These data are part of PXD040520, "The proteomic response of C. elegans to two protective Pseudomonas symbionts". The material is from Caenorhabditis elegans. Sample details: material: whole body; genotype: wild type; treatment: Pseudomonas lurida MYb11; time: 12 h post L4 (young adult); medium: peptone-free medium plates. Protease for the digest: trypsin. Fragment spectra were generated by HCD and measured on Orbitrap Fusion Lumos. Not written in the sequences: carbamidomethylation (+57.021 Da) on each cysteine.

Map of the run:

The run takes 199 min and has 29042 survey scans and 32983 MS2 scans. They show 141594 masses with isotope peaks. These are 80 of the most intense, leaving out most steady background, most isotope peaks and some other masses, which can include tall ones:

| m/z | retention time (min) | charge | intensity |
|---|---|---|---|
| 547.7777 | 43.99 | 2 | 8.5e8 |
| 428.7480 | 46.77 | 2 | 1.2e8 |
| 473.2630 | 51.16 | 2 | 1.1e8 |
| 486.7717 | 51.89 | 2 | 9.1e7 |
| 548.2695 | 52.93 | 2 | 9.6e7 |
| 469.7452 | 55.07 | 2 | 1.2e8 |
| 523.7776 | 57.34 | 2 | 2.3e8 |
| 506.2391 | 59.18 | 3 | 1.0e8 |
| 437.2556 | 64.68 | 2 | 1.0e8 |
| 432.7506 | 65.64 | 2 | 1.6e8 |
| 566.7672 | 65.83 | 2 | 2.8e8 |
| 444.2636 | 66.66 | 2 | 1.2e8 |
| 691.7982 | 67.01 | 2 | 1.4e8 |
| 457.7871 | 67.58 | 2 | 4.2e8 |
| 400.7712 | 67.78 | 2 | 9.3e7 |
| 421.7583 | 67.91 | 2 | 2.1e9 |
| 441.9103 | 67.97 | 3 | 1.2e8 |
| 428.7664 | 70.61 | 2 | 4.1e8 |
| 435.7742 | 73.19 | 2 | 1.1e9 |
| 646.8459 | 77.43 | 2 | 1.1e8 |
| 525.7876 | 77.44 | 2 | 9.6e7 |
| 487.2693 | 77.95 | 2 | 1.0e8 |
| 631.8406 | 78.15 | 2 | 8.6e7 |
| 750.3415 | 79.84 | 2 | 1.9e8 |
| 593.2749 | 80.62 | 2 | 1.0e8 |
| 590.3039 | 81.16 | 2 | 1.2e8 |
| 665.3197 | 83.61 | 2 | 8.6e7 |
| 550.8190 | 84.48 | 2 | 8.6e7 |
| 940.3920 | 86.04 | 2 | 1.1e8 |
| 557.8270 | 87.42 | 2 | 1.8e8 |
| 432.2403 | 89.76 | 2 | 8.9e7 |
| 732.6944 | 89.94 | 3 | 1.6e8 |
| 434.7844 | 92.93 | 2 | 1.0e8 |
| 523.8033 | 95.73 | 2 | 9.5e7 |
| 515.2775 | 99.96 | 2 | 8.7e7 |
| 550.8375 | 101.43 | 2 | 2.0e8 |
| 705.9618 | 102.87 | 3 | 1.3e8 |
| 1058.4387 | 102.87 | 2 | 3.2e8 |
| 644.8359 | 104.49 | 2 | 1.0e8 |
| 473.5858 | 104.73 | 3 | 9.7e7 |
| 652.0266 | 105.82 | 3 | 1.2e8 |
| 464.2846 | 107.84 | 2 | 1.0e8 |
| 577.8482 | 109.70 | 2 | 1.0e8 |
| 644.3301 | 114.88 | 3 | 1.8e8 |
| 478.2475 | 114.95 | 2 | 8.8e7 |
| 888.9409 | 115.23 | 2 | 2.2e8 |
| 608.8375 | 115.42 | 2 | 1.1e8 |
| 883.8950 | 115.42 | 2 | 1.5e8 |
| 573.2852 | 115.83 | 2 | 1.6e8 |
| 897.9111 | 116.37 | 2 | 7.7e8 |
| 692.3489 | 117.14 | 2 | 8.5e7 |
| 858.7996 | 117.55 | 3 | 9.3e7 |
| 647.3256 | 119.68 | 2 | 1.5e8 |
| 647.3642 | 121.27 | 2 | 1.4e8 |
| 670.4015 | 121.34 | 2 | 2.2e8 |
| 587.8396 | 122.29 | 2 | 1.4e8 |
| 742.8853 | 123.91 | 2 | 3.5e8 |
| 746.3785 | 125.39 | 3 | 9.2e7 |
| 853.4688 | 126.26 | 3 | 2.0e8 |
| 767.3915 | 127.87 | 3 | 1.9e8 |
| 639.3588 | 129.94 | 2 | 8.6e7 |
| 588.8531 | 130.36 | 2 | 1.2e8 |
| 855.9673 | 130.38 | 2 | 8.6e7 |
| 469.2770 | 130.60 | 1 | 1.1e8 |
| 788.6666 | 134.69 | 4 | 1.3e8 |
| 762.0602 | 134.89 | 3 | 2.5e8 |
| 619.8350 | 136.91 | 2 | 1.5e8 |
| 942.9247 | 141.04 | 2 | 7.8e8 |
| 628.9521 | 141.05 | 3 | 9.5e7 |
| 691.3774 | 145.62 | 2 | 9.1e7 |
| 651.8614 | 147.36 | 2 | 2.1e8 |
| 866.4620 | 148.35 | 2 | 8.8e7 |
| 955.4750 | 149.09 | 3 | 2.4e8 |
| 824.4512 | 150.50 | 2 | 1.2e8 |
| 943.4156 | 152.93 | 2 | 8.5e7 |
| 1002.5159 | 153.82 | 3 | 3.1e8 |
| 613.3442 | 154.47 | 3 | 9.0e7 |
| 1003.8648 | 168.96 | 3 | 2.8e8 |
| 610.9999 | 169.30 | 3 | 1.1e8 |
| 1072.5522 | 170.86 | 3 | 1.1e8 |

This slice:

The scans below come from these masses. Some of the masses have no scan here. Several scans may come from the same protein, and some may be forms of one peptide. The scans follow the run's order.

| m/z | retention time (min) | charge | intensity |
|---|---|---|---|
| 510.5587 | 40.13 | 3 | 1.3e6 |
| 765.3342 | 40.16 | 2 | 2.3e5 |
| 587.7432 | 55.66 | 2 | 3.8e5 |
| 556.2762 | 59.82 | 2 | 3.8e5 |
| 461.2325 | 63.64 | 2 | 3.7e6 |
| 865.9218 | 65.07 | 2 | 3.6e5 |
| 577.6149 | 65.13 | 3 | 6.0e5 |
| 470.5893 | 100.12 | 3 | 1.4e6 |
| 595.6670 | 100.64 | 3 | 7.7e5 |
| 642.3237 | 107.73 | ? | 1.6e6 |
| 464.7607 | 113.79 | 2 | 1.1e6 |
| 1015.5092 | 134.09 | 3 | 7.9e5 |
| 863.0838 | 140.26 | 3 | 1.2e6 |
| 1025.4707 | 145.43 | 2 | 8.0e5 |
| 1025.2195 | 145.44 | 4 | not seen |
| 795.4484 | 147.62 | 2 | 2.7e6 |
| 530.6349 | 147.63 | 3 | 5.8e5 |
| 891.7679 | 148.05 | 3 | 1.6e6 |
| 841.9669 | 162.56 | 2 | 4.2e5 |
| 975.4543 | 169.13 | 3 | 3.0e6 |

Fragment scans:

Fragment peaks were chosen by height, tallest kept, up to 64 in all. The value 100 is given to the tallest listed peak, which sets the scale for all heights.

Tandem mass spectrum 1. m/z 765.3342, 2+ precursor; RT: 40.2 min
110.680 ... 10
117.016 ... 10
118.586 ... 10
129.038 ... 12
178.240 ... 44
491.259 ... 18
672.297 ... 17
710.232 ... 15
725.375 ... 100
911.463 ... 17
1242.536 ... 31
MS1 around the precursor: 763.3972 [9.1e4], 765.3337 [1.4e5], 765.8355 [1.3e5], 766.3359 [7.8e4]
Proposed sequence: WTDTDADPHNTTR (90%)
Fragment assignments: y4 491.259; y6 725.375; y11 1242.536; y12++ 672.297

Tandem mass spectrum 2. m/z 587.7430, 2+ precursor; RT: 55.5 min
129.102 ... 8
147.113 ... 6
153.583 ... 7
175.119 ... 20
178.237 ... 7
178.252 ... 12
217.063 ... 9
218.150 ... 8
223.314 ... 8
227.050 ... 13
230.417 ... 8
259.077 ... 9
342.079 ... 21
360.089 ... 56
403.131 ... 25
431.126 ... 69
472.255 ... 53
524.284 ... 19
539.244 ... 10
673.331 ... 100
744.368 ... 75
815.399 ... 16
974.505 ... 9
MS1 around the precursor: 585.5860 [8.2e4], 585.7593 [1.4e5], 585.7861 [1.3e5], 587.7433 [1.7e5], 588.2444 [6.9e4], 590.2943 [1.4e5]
Proposed sequence: no peptide assigned

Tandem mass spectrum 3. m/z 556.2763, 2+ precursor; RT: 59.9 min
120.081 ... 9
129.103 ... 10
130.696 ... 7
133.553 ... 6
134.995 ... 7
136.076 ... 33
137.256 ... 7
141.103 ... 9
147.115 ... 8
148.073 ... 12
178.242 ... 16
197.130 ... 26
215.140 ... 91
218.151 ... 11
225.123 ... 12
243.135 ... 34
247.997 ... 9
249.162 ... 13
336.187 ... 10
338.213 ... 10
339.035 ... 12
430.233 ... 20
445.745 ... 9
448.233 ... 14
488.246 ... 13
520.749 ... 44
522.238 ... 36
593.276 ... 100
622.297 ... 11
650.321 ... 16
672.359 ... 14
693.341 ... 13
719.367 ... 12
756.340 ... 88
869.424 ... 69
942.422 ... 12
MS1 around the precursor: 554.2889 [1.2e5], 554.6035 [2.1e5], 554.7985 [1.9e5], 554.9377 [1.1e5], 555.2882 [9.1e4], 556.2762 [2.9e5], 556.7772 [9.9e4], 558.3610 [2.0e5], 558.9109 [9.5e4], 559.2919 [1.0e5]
Proposed sequence: EILYACNTK (99%)
Fragment assignments: y1 147.115; y4 522.238; y5 593.276; y6 756.340; y7 869.424; b2 243.135; y1-H2O 129.103; b2-H2O 225.123; b3-H2O 338.213; a2 215.140; imm. Y 136.076

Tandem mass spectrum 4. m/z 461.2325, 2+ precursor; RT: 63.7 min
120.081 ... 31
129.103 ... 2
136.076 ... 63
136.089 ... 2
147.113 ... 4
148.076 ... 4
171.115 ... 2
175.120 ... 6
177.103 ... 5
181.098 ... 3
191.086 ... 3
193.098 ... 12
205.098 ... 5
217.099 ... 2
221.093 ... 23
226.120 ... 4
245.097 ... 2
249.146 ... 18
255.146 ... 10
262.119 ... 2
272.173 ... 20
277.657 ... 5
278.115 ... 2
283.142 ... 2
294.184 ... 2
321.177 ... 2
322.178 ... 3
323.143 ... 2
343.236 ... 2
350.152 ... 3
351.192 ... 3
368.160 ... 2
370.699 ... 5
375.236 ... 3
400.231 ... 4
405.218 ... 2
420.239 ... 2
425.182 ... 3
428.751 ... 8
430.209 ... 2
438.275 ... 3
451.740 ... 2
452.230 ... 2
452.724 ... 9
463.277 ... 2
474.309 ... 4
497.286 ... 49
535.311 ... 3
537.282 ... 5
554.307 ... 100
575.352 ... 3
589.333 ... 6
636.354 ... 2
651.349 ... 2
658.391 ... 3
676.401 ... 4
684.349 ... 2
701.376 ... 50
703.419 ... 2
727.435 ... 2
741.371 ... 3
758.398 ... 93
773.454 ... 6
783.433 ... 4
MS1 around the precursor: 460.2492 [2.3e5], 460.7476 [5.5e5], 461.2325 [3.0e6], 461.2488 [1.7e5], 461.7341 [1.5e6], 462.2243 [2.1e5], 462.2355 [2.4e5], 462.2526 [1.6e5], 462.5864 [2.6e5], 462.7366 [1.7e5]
Proposed sequence: YGFGPQPR (99%)
Fragment assignments: y1 175.120; y2 272.173; y3 400.231; y4 497.286; y4++ 249.146; y5 554.307; y5++ 277.657; y6 701.376; y6++ 351.192; y7 758.398; b2 221.093; b3 368.160; b4 425.182; y2-NH3 255.146; y5-NH3 537.282; y6-NH3 684.349; y7-NH3 741.371; b3-H2O 350.152; a2 193.098; prec-H2O++ 452.230; prec-NH3++ 452.724; int GF-CO 177.103; int GF 205.098; int PQ 226.120; int GFG 262.119; int GPQ 283.142; int FGPQ 430.209; imm. F 120.081; imm. Y 136.076

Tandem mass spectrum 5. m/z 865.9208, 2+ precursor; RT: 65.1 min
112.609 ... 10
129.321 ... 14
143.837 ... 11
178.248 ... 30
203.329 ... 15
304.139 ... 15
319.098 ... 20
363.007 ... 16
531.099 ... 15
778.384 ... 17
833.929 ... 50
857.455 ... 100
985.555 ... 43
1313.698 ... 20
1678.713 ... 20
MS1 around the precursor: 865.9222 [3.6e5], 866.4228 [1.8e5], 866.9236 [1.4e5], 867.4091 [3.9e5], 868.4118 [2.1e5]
Proposed sequence: [Acetyl]-M[Oxidation]EVDNVKPSSSVPQR (90%)
Fragment assignments: y8 857.455; y9 985.555; y12 1313.698; b2 319.098; prec-CH4SO++ 833.929

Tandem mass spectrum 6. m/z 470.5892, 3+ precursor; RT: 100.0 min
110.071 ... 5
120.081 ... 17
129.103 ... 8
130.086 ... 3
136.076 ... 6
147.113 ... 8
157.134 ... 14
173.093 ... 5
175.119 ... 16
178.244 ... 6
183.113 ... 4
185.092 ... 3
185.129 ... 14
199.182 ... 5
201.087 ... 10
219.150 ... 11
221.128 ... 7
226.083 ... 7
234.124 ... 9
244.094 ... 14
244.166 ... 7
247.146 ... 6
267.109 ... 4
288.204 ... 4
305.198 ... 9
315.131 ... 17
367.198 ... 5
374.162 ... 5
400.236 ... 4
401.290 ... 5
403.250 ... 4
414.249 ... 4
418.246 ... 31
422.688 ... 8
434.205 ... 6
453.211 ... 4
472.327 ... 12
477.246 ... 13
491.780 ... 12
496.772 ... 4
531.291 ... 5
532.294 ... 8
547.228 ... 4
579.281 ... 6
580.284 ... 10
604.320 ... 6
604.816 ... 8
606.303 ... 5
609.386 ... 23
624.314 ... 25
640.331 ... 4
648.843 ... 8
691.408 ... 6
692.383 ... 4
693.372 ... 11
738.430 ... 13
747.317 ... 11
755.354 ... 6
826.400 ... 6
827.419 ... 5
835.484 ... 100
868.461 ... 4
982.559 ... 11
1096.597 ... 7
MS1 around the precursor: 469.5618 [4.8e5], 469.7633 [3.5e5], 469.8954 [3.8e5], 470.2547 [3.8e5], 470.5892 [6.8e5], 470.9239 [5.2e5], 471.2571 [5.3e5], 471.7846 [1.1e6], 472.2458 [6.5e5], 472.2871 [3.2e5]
Proposed sequence: IAENFPEHALLR (99%)
Fragment assignments: y1 175.119; y2 288.204; y3 401.290; y4 472.327; y5 609.386; y5++ 305.198; y6 738.430; y7 835.484; y7++ 418.246; y8 982.559; y8++ 491.780; y9 1096.597; y11++ 648.843; b2 185.129; y10-H2O++ 604.320; y10-NH3++ 604.816; y11-NH3++ 640.331; a2 157.134; int AE-CO 173.093; int AE 201.087; int EN-H2O 226.083; int EN 244.094; int EH 267.109; int AEN 315.131; imm. H 110.071; imm. F 120.081

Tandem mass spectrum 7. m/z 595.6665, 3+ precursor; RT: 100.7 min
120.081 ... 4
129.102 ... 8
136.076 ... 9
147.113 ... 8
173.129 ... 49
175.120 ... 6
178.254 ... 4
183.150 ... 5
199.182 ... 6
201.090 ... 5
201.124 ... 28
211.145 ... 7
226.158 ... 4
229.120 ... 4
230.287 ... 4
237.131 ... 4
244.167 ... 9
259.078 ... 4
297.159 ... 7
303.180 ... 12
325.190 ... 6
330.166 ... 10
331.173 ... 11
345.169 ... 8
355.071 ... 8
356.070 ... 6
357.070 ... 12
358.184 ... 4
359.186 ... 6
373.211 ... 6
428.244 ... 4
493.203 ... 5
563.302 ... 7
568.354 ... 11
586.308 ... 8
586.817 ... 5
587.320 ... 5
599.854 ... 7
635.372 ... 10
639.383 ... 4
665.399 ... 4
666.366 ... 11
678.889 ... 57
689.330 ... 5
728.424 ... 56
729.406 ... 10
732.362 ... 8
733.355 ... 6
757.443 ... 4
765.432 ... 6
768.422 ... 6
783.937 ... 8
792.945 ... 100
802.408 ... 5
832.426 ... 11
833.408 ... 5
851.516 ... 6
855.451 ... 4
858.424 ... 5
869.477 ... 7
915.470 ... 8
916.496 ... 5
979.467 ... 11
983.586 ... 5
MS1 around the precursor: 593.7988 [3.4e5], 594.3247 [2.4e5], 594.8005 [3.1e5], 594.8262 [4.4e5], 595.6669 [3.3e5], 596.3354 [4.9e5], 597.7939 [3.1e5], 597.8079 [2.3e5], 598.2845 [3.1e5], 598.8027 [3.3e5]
Proposed sequence: SIEVSATIVRPSLEQR (90%)
Fragment assignments: y1 175.120; y2 303.180; y10++ 599.854; y11++ 635.372; y12++ 678.889; y13++ 728.424; y14++ 792.945; b2 201.124; b3 330.166; y14-H2O++ 783.937; a2 173.129; int EV 229.120; int SATI 373.211

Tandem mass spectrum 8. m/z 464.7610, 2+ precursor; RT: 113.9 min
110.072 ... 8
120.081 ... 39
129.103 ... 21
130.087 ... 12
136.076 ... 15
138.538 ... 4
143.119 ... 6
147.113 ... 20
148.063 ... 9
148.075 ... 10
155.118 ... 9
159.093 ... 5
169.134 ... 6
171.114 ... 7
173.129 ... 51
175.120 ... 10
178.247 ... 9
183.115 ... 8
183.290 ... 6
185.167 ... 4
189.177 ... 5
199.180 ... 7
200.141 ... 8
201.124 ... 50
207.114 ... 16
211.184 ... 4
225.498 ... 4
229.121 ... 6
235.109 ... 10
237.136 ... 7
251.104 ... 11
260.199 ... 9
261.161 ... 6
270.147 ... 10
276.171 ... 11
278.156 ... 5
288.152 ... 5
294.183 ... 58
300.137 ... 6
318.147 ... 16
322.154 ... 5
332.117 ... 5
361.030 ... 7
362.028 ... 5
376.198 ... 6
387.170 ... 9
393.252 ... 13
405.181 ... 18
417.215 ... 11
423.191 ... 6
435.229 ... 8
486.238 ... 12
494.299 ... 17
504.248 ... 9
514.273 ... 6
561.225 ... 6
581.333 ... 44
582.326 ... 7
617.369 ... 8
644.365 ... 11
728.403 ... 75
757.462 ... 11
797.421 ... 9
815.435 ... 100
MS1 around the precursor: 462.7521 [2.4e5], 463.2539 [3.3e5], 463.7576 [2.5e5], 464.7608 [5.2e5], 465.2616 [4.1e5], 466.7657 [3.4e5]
Proposed sequence: LSFSTVFK (99%)
Fragment assignments: y1 147.113; y2 294.183; y3 393.252; y4 494.299; y5 581.333; y6 728.403; y7 815.435; b2 201.124; b4 435.229; y1-H2O 129.103; y1-NH3 130.087; y2-H2O 276.171; y7-H2O 797.421; b2-H2O 183.115; b4-H2O 417.215; a2 173.129; int SF-CO 207.114; int SF 235.109; int SFST 423.191; imm. F 120.081

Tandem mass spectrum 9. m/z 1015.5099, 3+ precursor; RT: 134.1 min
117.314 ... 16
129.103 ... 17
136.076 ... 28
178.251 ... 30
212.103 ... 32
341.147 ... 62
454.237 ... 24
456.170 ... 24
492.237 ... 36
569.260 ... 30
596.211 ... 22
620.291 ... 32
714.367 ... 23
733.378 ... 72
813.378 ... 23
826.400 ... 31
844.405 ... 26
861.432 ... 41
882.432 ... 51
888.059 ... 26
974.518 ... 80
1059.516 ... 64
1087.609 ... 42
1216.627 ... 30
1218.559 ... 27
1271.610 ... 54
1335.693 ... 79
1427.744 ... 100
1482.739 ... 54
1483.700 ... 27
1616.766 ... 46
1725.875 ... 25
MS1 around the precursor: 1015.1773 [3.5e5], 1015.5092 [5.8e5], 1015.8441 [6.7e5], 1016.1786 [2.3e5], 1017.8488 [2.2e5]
Proposed sequence: IEKDGGPETQYLAVDPNEIIQLQEESK selected as M+1 (90%)
Fragment assignments: y4 492.237; y5 620.291; y6 733.378; y7 861.432; y8 974.518; y9 1087.609; y10 1216.627; y12 1427.744; y12++ 714.367; b8 826.400; b11 1218.559; b15 1616.766; y1-H2O 129.103; y7-NH3 844.405; int PN 212.103; int PNE 341.147; imm. Y 136.076

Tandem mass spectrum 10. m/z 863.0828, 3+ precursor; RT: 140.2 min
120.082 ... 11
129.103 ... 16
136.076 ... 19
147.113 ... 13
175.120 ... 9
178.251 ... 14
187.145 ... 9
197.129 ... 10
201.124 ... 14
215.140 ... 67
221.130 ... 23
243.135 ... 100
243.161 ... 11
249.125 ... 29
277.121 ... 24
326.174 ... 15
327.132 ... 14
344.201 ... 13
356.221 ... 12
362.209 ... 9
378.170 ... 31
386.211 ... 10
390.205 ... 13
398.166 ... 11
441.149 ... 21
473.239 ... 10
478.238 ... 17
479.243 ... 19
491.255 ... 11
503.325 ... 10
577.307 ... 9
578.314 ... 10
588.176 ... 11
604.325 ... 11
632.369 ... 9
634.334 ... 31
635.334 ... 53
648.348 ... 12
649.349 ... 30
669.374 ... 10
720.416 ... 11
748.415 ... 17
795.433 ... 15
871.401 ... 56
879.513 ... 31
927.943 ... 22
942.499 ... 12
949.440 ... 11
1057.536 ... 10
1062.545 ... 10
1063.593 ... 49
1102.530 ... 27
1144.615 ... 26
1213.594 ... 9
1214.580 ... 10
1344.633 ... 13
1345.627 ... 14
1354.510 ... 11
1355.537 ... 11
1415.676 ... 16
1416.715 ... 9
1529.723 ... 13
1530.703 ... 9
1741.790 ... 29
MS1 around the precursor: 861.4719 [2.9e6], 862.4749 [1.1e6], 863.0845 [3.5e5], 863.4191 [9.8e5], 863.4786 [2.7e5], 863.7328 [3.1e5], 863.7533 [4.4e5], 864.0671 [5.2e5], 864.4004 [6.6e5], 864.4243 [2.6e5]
Proposed sequence: IELTFELPDNANQCFYEDLKK (99%)
Fragment assignments: y1 147.113; y4 503.325; y5 632.369; y6 795.433; y7 942.499; y8 1102.530; y10 1344.633; y11 1415.676; y12 1529.723; y14 1741.790; y14++ 871.401; y15++ 927.943; b2 243.135; b3 356.221; y1-H2O 129.103; y4-H2O++ 243.161; a2 215.140; int LPD 326.174; int PDN 327.132; int LTF-H2O 344.201; int LTF 362.209; int TFE 378.170; int FEL 390.205; int PDNA 398.166; int ELTF 491.255; imm. F 120.082; imm. Y 136.076; y10 M+1 1345.627

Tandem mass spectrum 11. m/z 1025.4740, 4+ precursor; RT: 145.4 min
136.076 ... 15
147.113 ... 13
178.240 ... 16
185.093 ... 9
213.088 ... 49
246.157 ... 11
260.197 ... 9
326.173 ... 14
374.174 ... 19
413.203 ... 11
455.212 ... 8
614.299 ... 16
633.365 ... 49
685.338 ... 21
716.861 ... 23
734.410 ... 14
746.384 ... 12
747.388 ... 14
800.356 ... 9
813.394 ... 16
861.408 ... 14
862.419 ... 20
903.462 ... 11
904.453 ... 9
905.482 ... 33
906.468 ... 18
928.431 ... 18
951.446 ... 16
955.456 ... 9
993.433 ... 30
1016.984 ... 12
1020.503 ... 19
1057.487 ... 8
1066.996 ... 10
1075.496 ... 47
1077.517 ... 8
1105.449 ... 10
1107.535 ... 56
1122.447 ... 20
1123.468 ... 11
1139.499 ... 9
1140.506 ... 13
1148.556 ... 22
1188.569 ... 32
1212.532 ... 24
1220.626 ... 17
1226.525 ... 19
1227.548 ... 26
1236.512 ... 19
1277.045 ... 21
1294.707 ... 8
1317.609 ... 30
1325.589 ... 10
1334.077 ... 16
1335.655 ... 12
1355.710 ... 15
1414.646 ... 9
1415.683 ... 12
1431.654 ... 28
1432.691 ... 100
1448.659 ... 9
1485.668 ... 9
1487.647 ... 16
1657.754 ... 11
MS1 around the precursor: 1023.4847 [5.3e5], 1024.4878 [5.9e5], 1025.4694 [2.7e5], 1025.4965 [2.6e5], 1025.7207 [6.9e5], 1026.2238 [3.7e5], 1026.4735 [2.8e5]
Proposed sequence: LAYEHAQDFIENPEKDFTCDELPDISDGNTPFEIK selected as M+1 (99%)
Fragment assignments: y1 147.113; y2 260.197; y5 633.365; y6 734.410; y8 905.482; y9 1020.503; y10 1107.535; y11 1220.626; y12 1335.655; y13 1432.691; y13++ 716.861; y27+++ 1057.487; b5 614.299; b6 685.338; b7 813.394; b8 928.431; b9 1075.496; b10 1188.569; b11 1317.609; b12 1431.654; b14 1657.754; b20++ 1212.532; b21++ 1277.045; y13-NH3 1415.683; y23-NH3++ 1325.589; b12-NH3 1414.646; b25-NH3++ 1487.647; int PD-CO 185.093; int PD 213.088; int LPD 326.173; int PFE 374.174; int PDIS 413.203; int DELP 455.212; imm. Y 136.076

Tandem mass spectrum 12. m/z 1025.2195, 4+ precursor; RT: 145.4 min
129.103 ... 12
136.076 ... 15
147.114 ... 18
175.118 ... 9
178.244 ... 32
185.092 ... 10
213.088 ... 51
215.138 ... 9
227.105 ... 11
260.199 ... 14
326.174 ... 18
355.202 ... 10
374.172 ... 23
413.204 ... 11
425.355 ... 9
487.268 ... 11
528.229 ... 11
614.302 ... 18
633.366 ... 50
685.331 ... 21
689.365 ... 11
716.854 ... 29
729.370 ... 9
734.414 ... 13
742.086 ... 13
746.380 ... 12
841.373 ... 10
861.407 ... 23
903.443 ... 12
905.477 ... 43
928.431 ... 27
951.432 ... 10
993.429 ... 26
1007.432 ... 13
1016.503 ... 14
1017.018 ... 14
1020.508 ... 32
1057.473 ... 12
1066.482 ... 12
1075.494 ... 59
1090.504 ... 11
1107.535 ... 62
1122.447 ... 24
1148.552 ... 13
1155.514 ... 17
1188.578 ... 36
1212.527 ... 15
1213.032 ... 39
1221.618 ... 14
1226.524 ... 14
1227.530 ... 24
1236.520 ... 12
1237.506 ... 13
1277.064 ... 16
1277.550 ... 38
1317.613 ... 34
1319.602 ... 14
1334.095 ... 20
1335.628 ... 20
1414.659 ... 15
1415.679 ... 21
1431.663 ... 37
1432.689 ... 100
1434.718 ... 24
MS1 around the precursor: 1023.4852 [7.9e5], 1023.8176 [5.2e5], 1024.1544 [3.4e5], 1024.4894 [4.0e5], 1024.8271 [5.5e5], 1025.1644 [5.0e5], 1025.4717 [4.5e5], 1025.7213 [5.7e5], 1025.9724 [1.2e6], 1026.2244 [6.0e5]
Proposed sequence: LAYEHAQDFIENPEKDFTCDELPDISDGNTPFEIK (99%)
Fragment assignments: y1 147.114; y2 260.199; y5 633.366; y6 734.414; y8 905.477; y9 1020.508; y10 1107.535; y12 1335.628; y13 1432.689; y13++ 716.854; y23++ 1334.095; y27+++ 1057.473; b5 614.302; b6 685.331; b8 928.431; b9 1075.494; b10 1188.578; b11 1317.613; b12 1431.663; b20++ 1212.527; b21++ 1277.064; y1-H2O 129.103; y10-NH3 1090.504; y13-H2O 1414.659; y13-NH3 1415.679; b18-NH3++ 1066.482; int PD-CO 185.092; int PD 213.088; int PE 227.105; int LPD 326.174; int PEK 355.202; int PFE 374.172; int PDIS 413.204; int PDISD 528.229; imm. Y 136.076; b20++ M+1 1213.032

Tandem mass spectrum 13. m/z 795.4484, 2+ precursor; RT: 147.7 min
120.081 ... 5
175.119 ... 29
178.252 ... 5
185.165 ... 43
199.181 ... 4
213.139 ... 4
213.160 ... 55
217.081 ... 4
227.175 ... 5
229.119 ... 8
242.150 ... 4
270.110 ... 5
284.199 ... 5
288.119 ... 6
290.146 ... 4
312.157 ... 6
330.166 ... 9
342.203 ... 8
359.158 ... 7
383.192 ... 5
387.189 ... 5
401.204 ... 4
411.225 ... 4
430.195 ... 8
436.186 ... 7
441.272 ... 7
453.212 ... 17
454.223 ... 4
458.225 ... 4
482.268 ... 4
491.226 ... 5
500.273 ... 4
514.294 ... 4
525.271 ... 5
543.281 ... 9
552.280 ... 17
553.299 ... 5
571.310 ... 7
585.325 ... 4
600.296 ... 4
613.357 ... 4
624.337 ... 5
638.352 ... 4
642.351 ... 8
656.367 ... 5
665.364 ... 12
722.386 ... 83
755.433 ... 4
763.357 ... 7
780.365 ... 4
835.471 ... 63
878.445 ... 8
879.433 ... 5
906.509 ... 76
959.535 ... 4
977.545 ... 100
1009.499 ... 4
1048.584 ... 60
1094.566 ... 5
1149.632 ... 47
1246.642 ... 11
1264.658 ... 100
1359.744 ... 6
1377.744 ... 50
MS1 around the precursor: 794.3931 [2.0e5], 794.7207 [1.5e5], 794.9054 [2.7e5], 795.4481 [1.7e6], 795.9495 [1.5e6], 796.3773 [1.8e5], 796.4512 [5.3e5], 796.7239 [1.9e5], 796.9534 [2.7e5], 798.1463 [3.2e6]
Proposed sequence: VLIDTAAALGLVYDR (99%)
Fragment assignments: y1 175.119; y2 290.146; y3 453.212; y4 552.280; y5 665.364; y6 722.386; y7 835.471; y8 906.509; y9 977.545; y10 1048.584; y11 1149.632; y12 1264.658; y13 1377.744; b2 213.160; b4 441.272; b6 613.357; b8 755.433; y3-NH3 436.186; y9-H2O 959.535; y12-H2O 1246.642; y13-H2O 1359.744; a2 185.165; int LI-CO 199.181; int DT 217.081; int LI 227.175; int ID 229.119; int ALG 242.150; int DTA-H2O 270.110; int LGL 284.199; int DTA 288.119; int IDT-H2O 312.157; int IDT 330.166; int LID 342.203; int DTAA 359.158; int IDTA 401.204

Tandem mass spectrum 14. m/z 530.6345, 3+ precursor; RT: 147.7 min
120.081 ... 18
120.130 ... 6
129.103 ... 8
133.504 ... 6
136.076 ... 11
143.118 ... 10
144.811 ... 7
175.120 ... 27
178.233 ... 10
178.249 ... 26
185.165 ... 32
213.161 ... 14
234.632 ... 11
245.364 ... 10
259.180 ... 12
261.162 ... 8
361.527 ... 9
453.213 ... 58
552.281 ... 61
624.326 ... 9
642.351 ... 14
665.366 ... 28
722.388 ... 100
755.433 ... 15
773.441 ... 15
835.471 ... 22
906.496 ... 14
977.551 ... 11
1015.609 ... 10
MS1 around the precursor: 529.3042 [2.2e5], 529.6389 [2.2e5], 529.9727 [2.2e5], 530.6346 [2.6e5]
Same neutral mass as scan 13, in a different charge state and at about the same time. Shared peaks include scan 13's b8, y1, y3, y4, y5, y6, y7 and y9.
Proposed sequence: VLIDTAAALGLVYDR (99%)
Fragment assignments: y1 175.120; y3 453.213; y4 552.281; y5 665.366; y6 722.388; y7 835.471; y9 977.551; b2 213.161; b8 755.433; y12-NH3++ 624.326; a2 185.165; imm. Y 136.076

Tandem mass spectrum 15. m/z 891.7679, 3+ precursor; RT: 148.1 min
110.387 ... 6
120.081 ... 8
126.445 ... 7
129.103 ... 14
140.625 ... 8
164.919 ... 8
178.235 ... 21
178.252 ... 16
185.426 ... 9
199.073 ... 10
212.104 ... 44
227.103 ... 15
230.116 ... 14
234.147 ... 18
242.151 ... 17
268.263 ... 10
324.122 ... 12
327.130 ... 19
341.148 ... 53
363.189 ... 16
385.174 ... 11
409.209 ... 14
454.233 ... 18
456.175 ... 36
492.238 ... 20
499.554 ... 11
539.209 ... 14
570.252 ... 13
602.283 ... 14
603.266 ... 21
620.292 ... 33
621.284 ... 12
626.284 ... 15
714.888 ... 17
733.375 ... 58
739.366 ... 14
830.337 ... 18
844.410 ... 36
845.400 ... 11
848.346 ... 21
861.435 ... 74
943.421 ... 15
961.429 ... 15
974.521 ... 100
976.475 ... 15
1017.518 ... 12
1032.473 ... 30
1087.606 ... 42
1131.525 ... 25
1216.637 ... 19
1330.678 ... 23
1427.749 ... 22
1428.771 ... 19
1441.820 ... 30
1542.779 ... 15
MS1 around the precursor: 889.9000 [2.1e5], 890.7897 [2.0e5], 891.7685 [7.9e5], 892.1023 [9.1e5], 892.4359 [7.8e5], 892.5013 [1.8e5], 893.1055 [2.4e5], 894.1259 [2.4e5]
Proposed sequence: DGGPETQYLAVDPNEIIQLQEESK (99%)
Fragment assignments: y2 234.147; y3 363.189; y4 492.238; y5 620.292; y6 733.375; y7 861.435; y8 974.521; y9 1087.606; y10 1216.637; y11 1330.678; y12 1427.749; y13 1542.779; b4 327.130; b5 456.175; b8 848.346; b9 961.429; b10 1032.473; b11 1131.525; y1-H2O 129.103; y5-H2O 602.283; y5-NH3 603.266; y7-NH3 844.410; b6-H2O 539.209; b8-H2O 830.337; b9-H2O 943.421; int PN 212.104; int PE 227.103; int TQ 230.116; int IQ 242.151; int PNE 341.148; int GPET 385.174; int PNEI 454.233

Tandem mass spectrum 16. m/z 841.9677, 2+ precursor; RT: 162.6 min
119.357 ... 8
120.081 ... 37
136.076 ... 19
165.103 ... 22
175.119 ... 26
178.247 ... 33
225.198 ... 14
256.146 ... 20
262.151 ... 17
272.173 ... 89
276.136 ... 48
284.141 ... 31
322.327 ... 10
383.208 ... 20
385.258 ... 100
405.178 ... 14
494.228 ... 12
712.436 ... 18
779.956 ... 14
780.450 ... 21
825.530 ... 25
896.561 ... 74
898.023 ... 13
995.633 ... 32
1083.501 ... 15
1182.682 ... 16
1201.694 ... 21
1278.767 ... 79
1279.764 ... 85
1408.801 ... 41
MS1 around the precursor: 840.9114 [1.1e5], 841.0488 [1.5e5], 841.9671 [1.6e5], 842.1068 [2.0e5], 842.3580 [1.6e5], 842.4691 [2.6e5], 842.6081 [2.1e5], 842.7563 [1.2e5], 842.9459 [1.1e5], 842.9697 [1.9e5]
Proposed sequence: FQEPWVAIVIDPLR (99%)
Fragment assignments: y1 175.119; y3 385.258; y6 712.436; y7 825.530; y8 896.561; y9 995.633; y11 1278.767; b2 276.136; b3 405.178; int PW-CO 256.146; int PW 284.141; int PWV 383.208; imm. F 120.081; y11 M+1 1279.764

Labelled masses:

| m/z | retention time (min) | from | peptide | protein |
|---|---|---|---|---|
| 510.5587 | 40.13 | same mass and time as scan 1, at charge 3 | WTDTDADPHNTTR | fat-6 (or a close relative) |
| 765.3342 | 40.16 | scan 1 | WTDTDADPHNTTR | fat-6 (or a close relative) |
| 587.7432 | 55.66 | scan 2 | unknown | - |
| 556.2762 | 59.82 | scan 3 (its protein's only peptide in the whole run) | EILYACNTK | Acetyl-coenzyme A transporter 1 (Q22816) (rests on one peptide) |
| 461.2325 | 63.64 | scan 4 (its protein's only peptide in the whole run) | YGFGPQPR | C24A3.2 (rests on one peptide) |
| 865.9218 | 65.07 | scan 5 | [Acetyl]-M[Oxidation]EVDNVKPSSSVPQR | csn-5 |
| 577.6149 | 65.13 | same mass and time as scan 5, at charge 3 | [Acetyl]-M[Oxidation]EVDNVKPSSSVPQR | csn-5 |
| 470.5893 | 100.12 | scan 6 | IAENFPEHALLR | disl-2 |
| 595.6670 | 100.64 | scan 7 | SIEVSATIVRPSLEQR | disl-2 |
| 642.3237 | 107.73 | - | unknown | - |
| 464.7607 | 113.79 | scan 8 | LSFSTVFK | disl-2 |
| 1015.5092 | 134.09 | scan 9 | IEKDGGPETQYLAVDPNEIIQLQEESK selected as M+1 | fat-6 |
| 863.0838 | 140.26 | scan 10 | IELTFELPDNANQCFYEDLKK | tmed-3 |
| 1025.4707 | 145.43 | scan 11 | LAYEHAQDFIENPEKDFTCDELPDISDGNTPFEIK selected as M+1 | disl-2 |
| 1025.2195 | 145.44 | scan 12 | LAYEHAQDFIENPEKDFTCDELPDISDGNTPFEIK | disl-2 |
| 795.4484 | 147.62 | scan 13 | VLIDTAAALGLVYDR | fat-6 |
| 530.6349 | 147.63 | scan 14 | VLIDTAAALGLVYDR | fat-6 |
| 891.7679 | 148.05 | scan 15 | DGGPETQYLAVDPNEIIQLQEESK | fat-6 |
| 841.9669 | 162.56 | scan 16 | FQEPWVAIVIDPLR | csn-5 |
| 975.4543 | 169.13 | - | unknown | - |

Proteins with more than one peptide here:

- Scans 1, 9, 13, 14 and 15: 4 peptides of Delta(9)-fatty-acid desaturase fat-6 (fat-6, G5EGN2). These scans cover residues 13-39, 140-152 and 299-313 of its 339 residues. 1 of the peptides could also come from a close relative.
- Scans 5 and 16: 2 peptides of COP9 signalosome complex subunit 5 (csn-5, P91001). These scans cover residues 1-15 and 162-175 of its 368 residues.
- Scans 6, 7, 8, 11 and 12: 4 peptides of DIS3-like exonuclease 2 (disl-2, Q09568). These scans cover residues 430-437, 460-494, 564-575 and 814-829 of its 848 residues.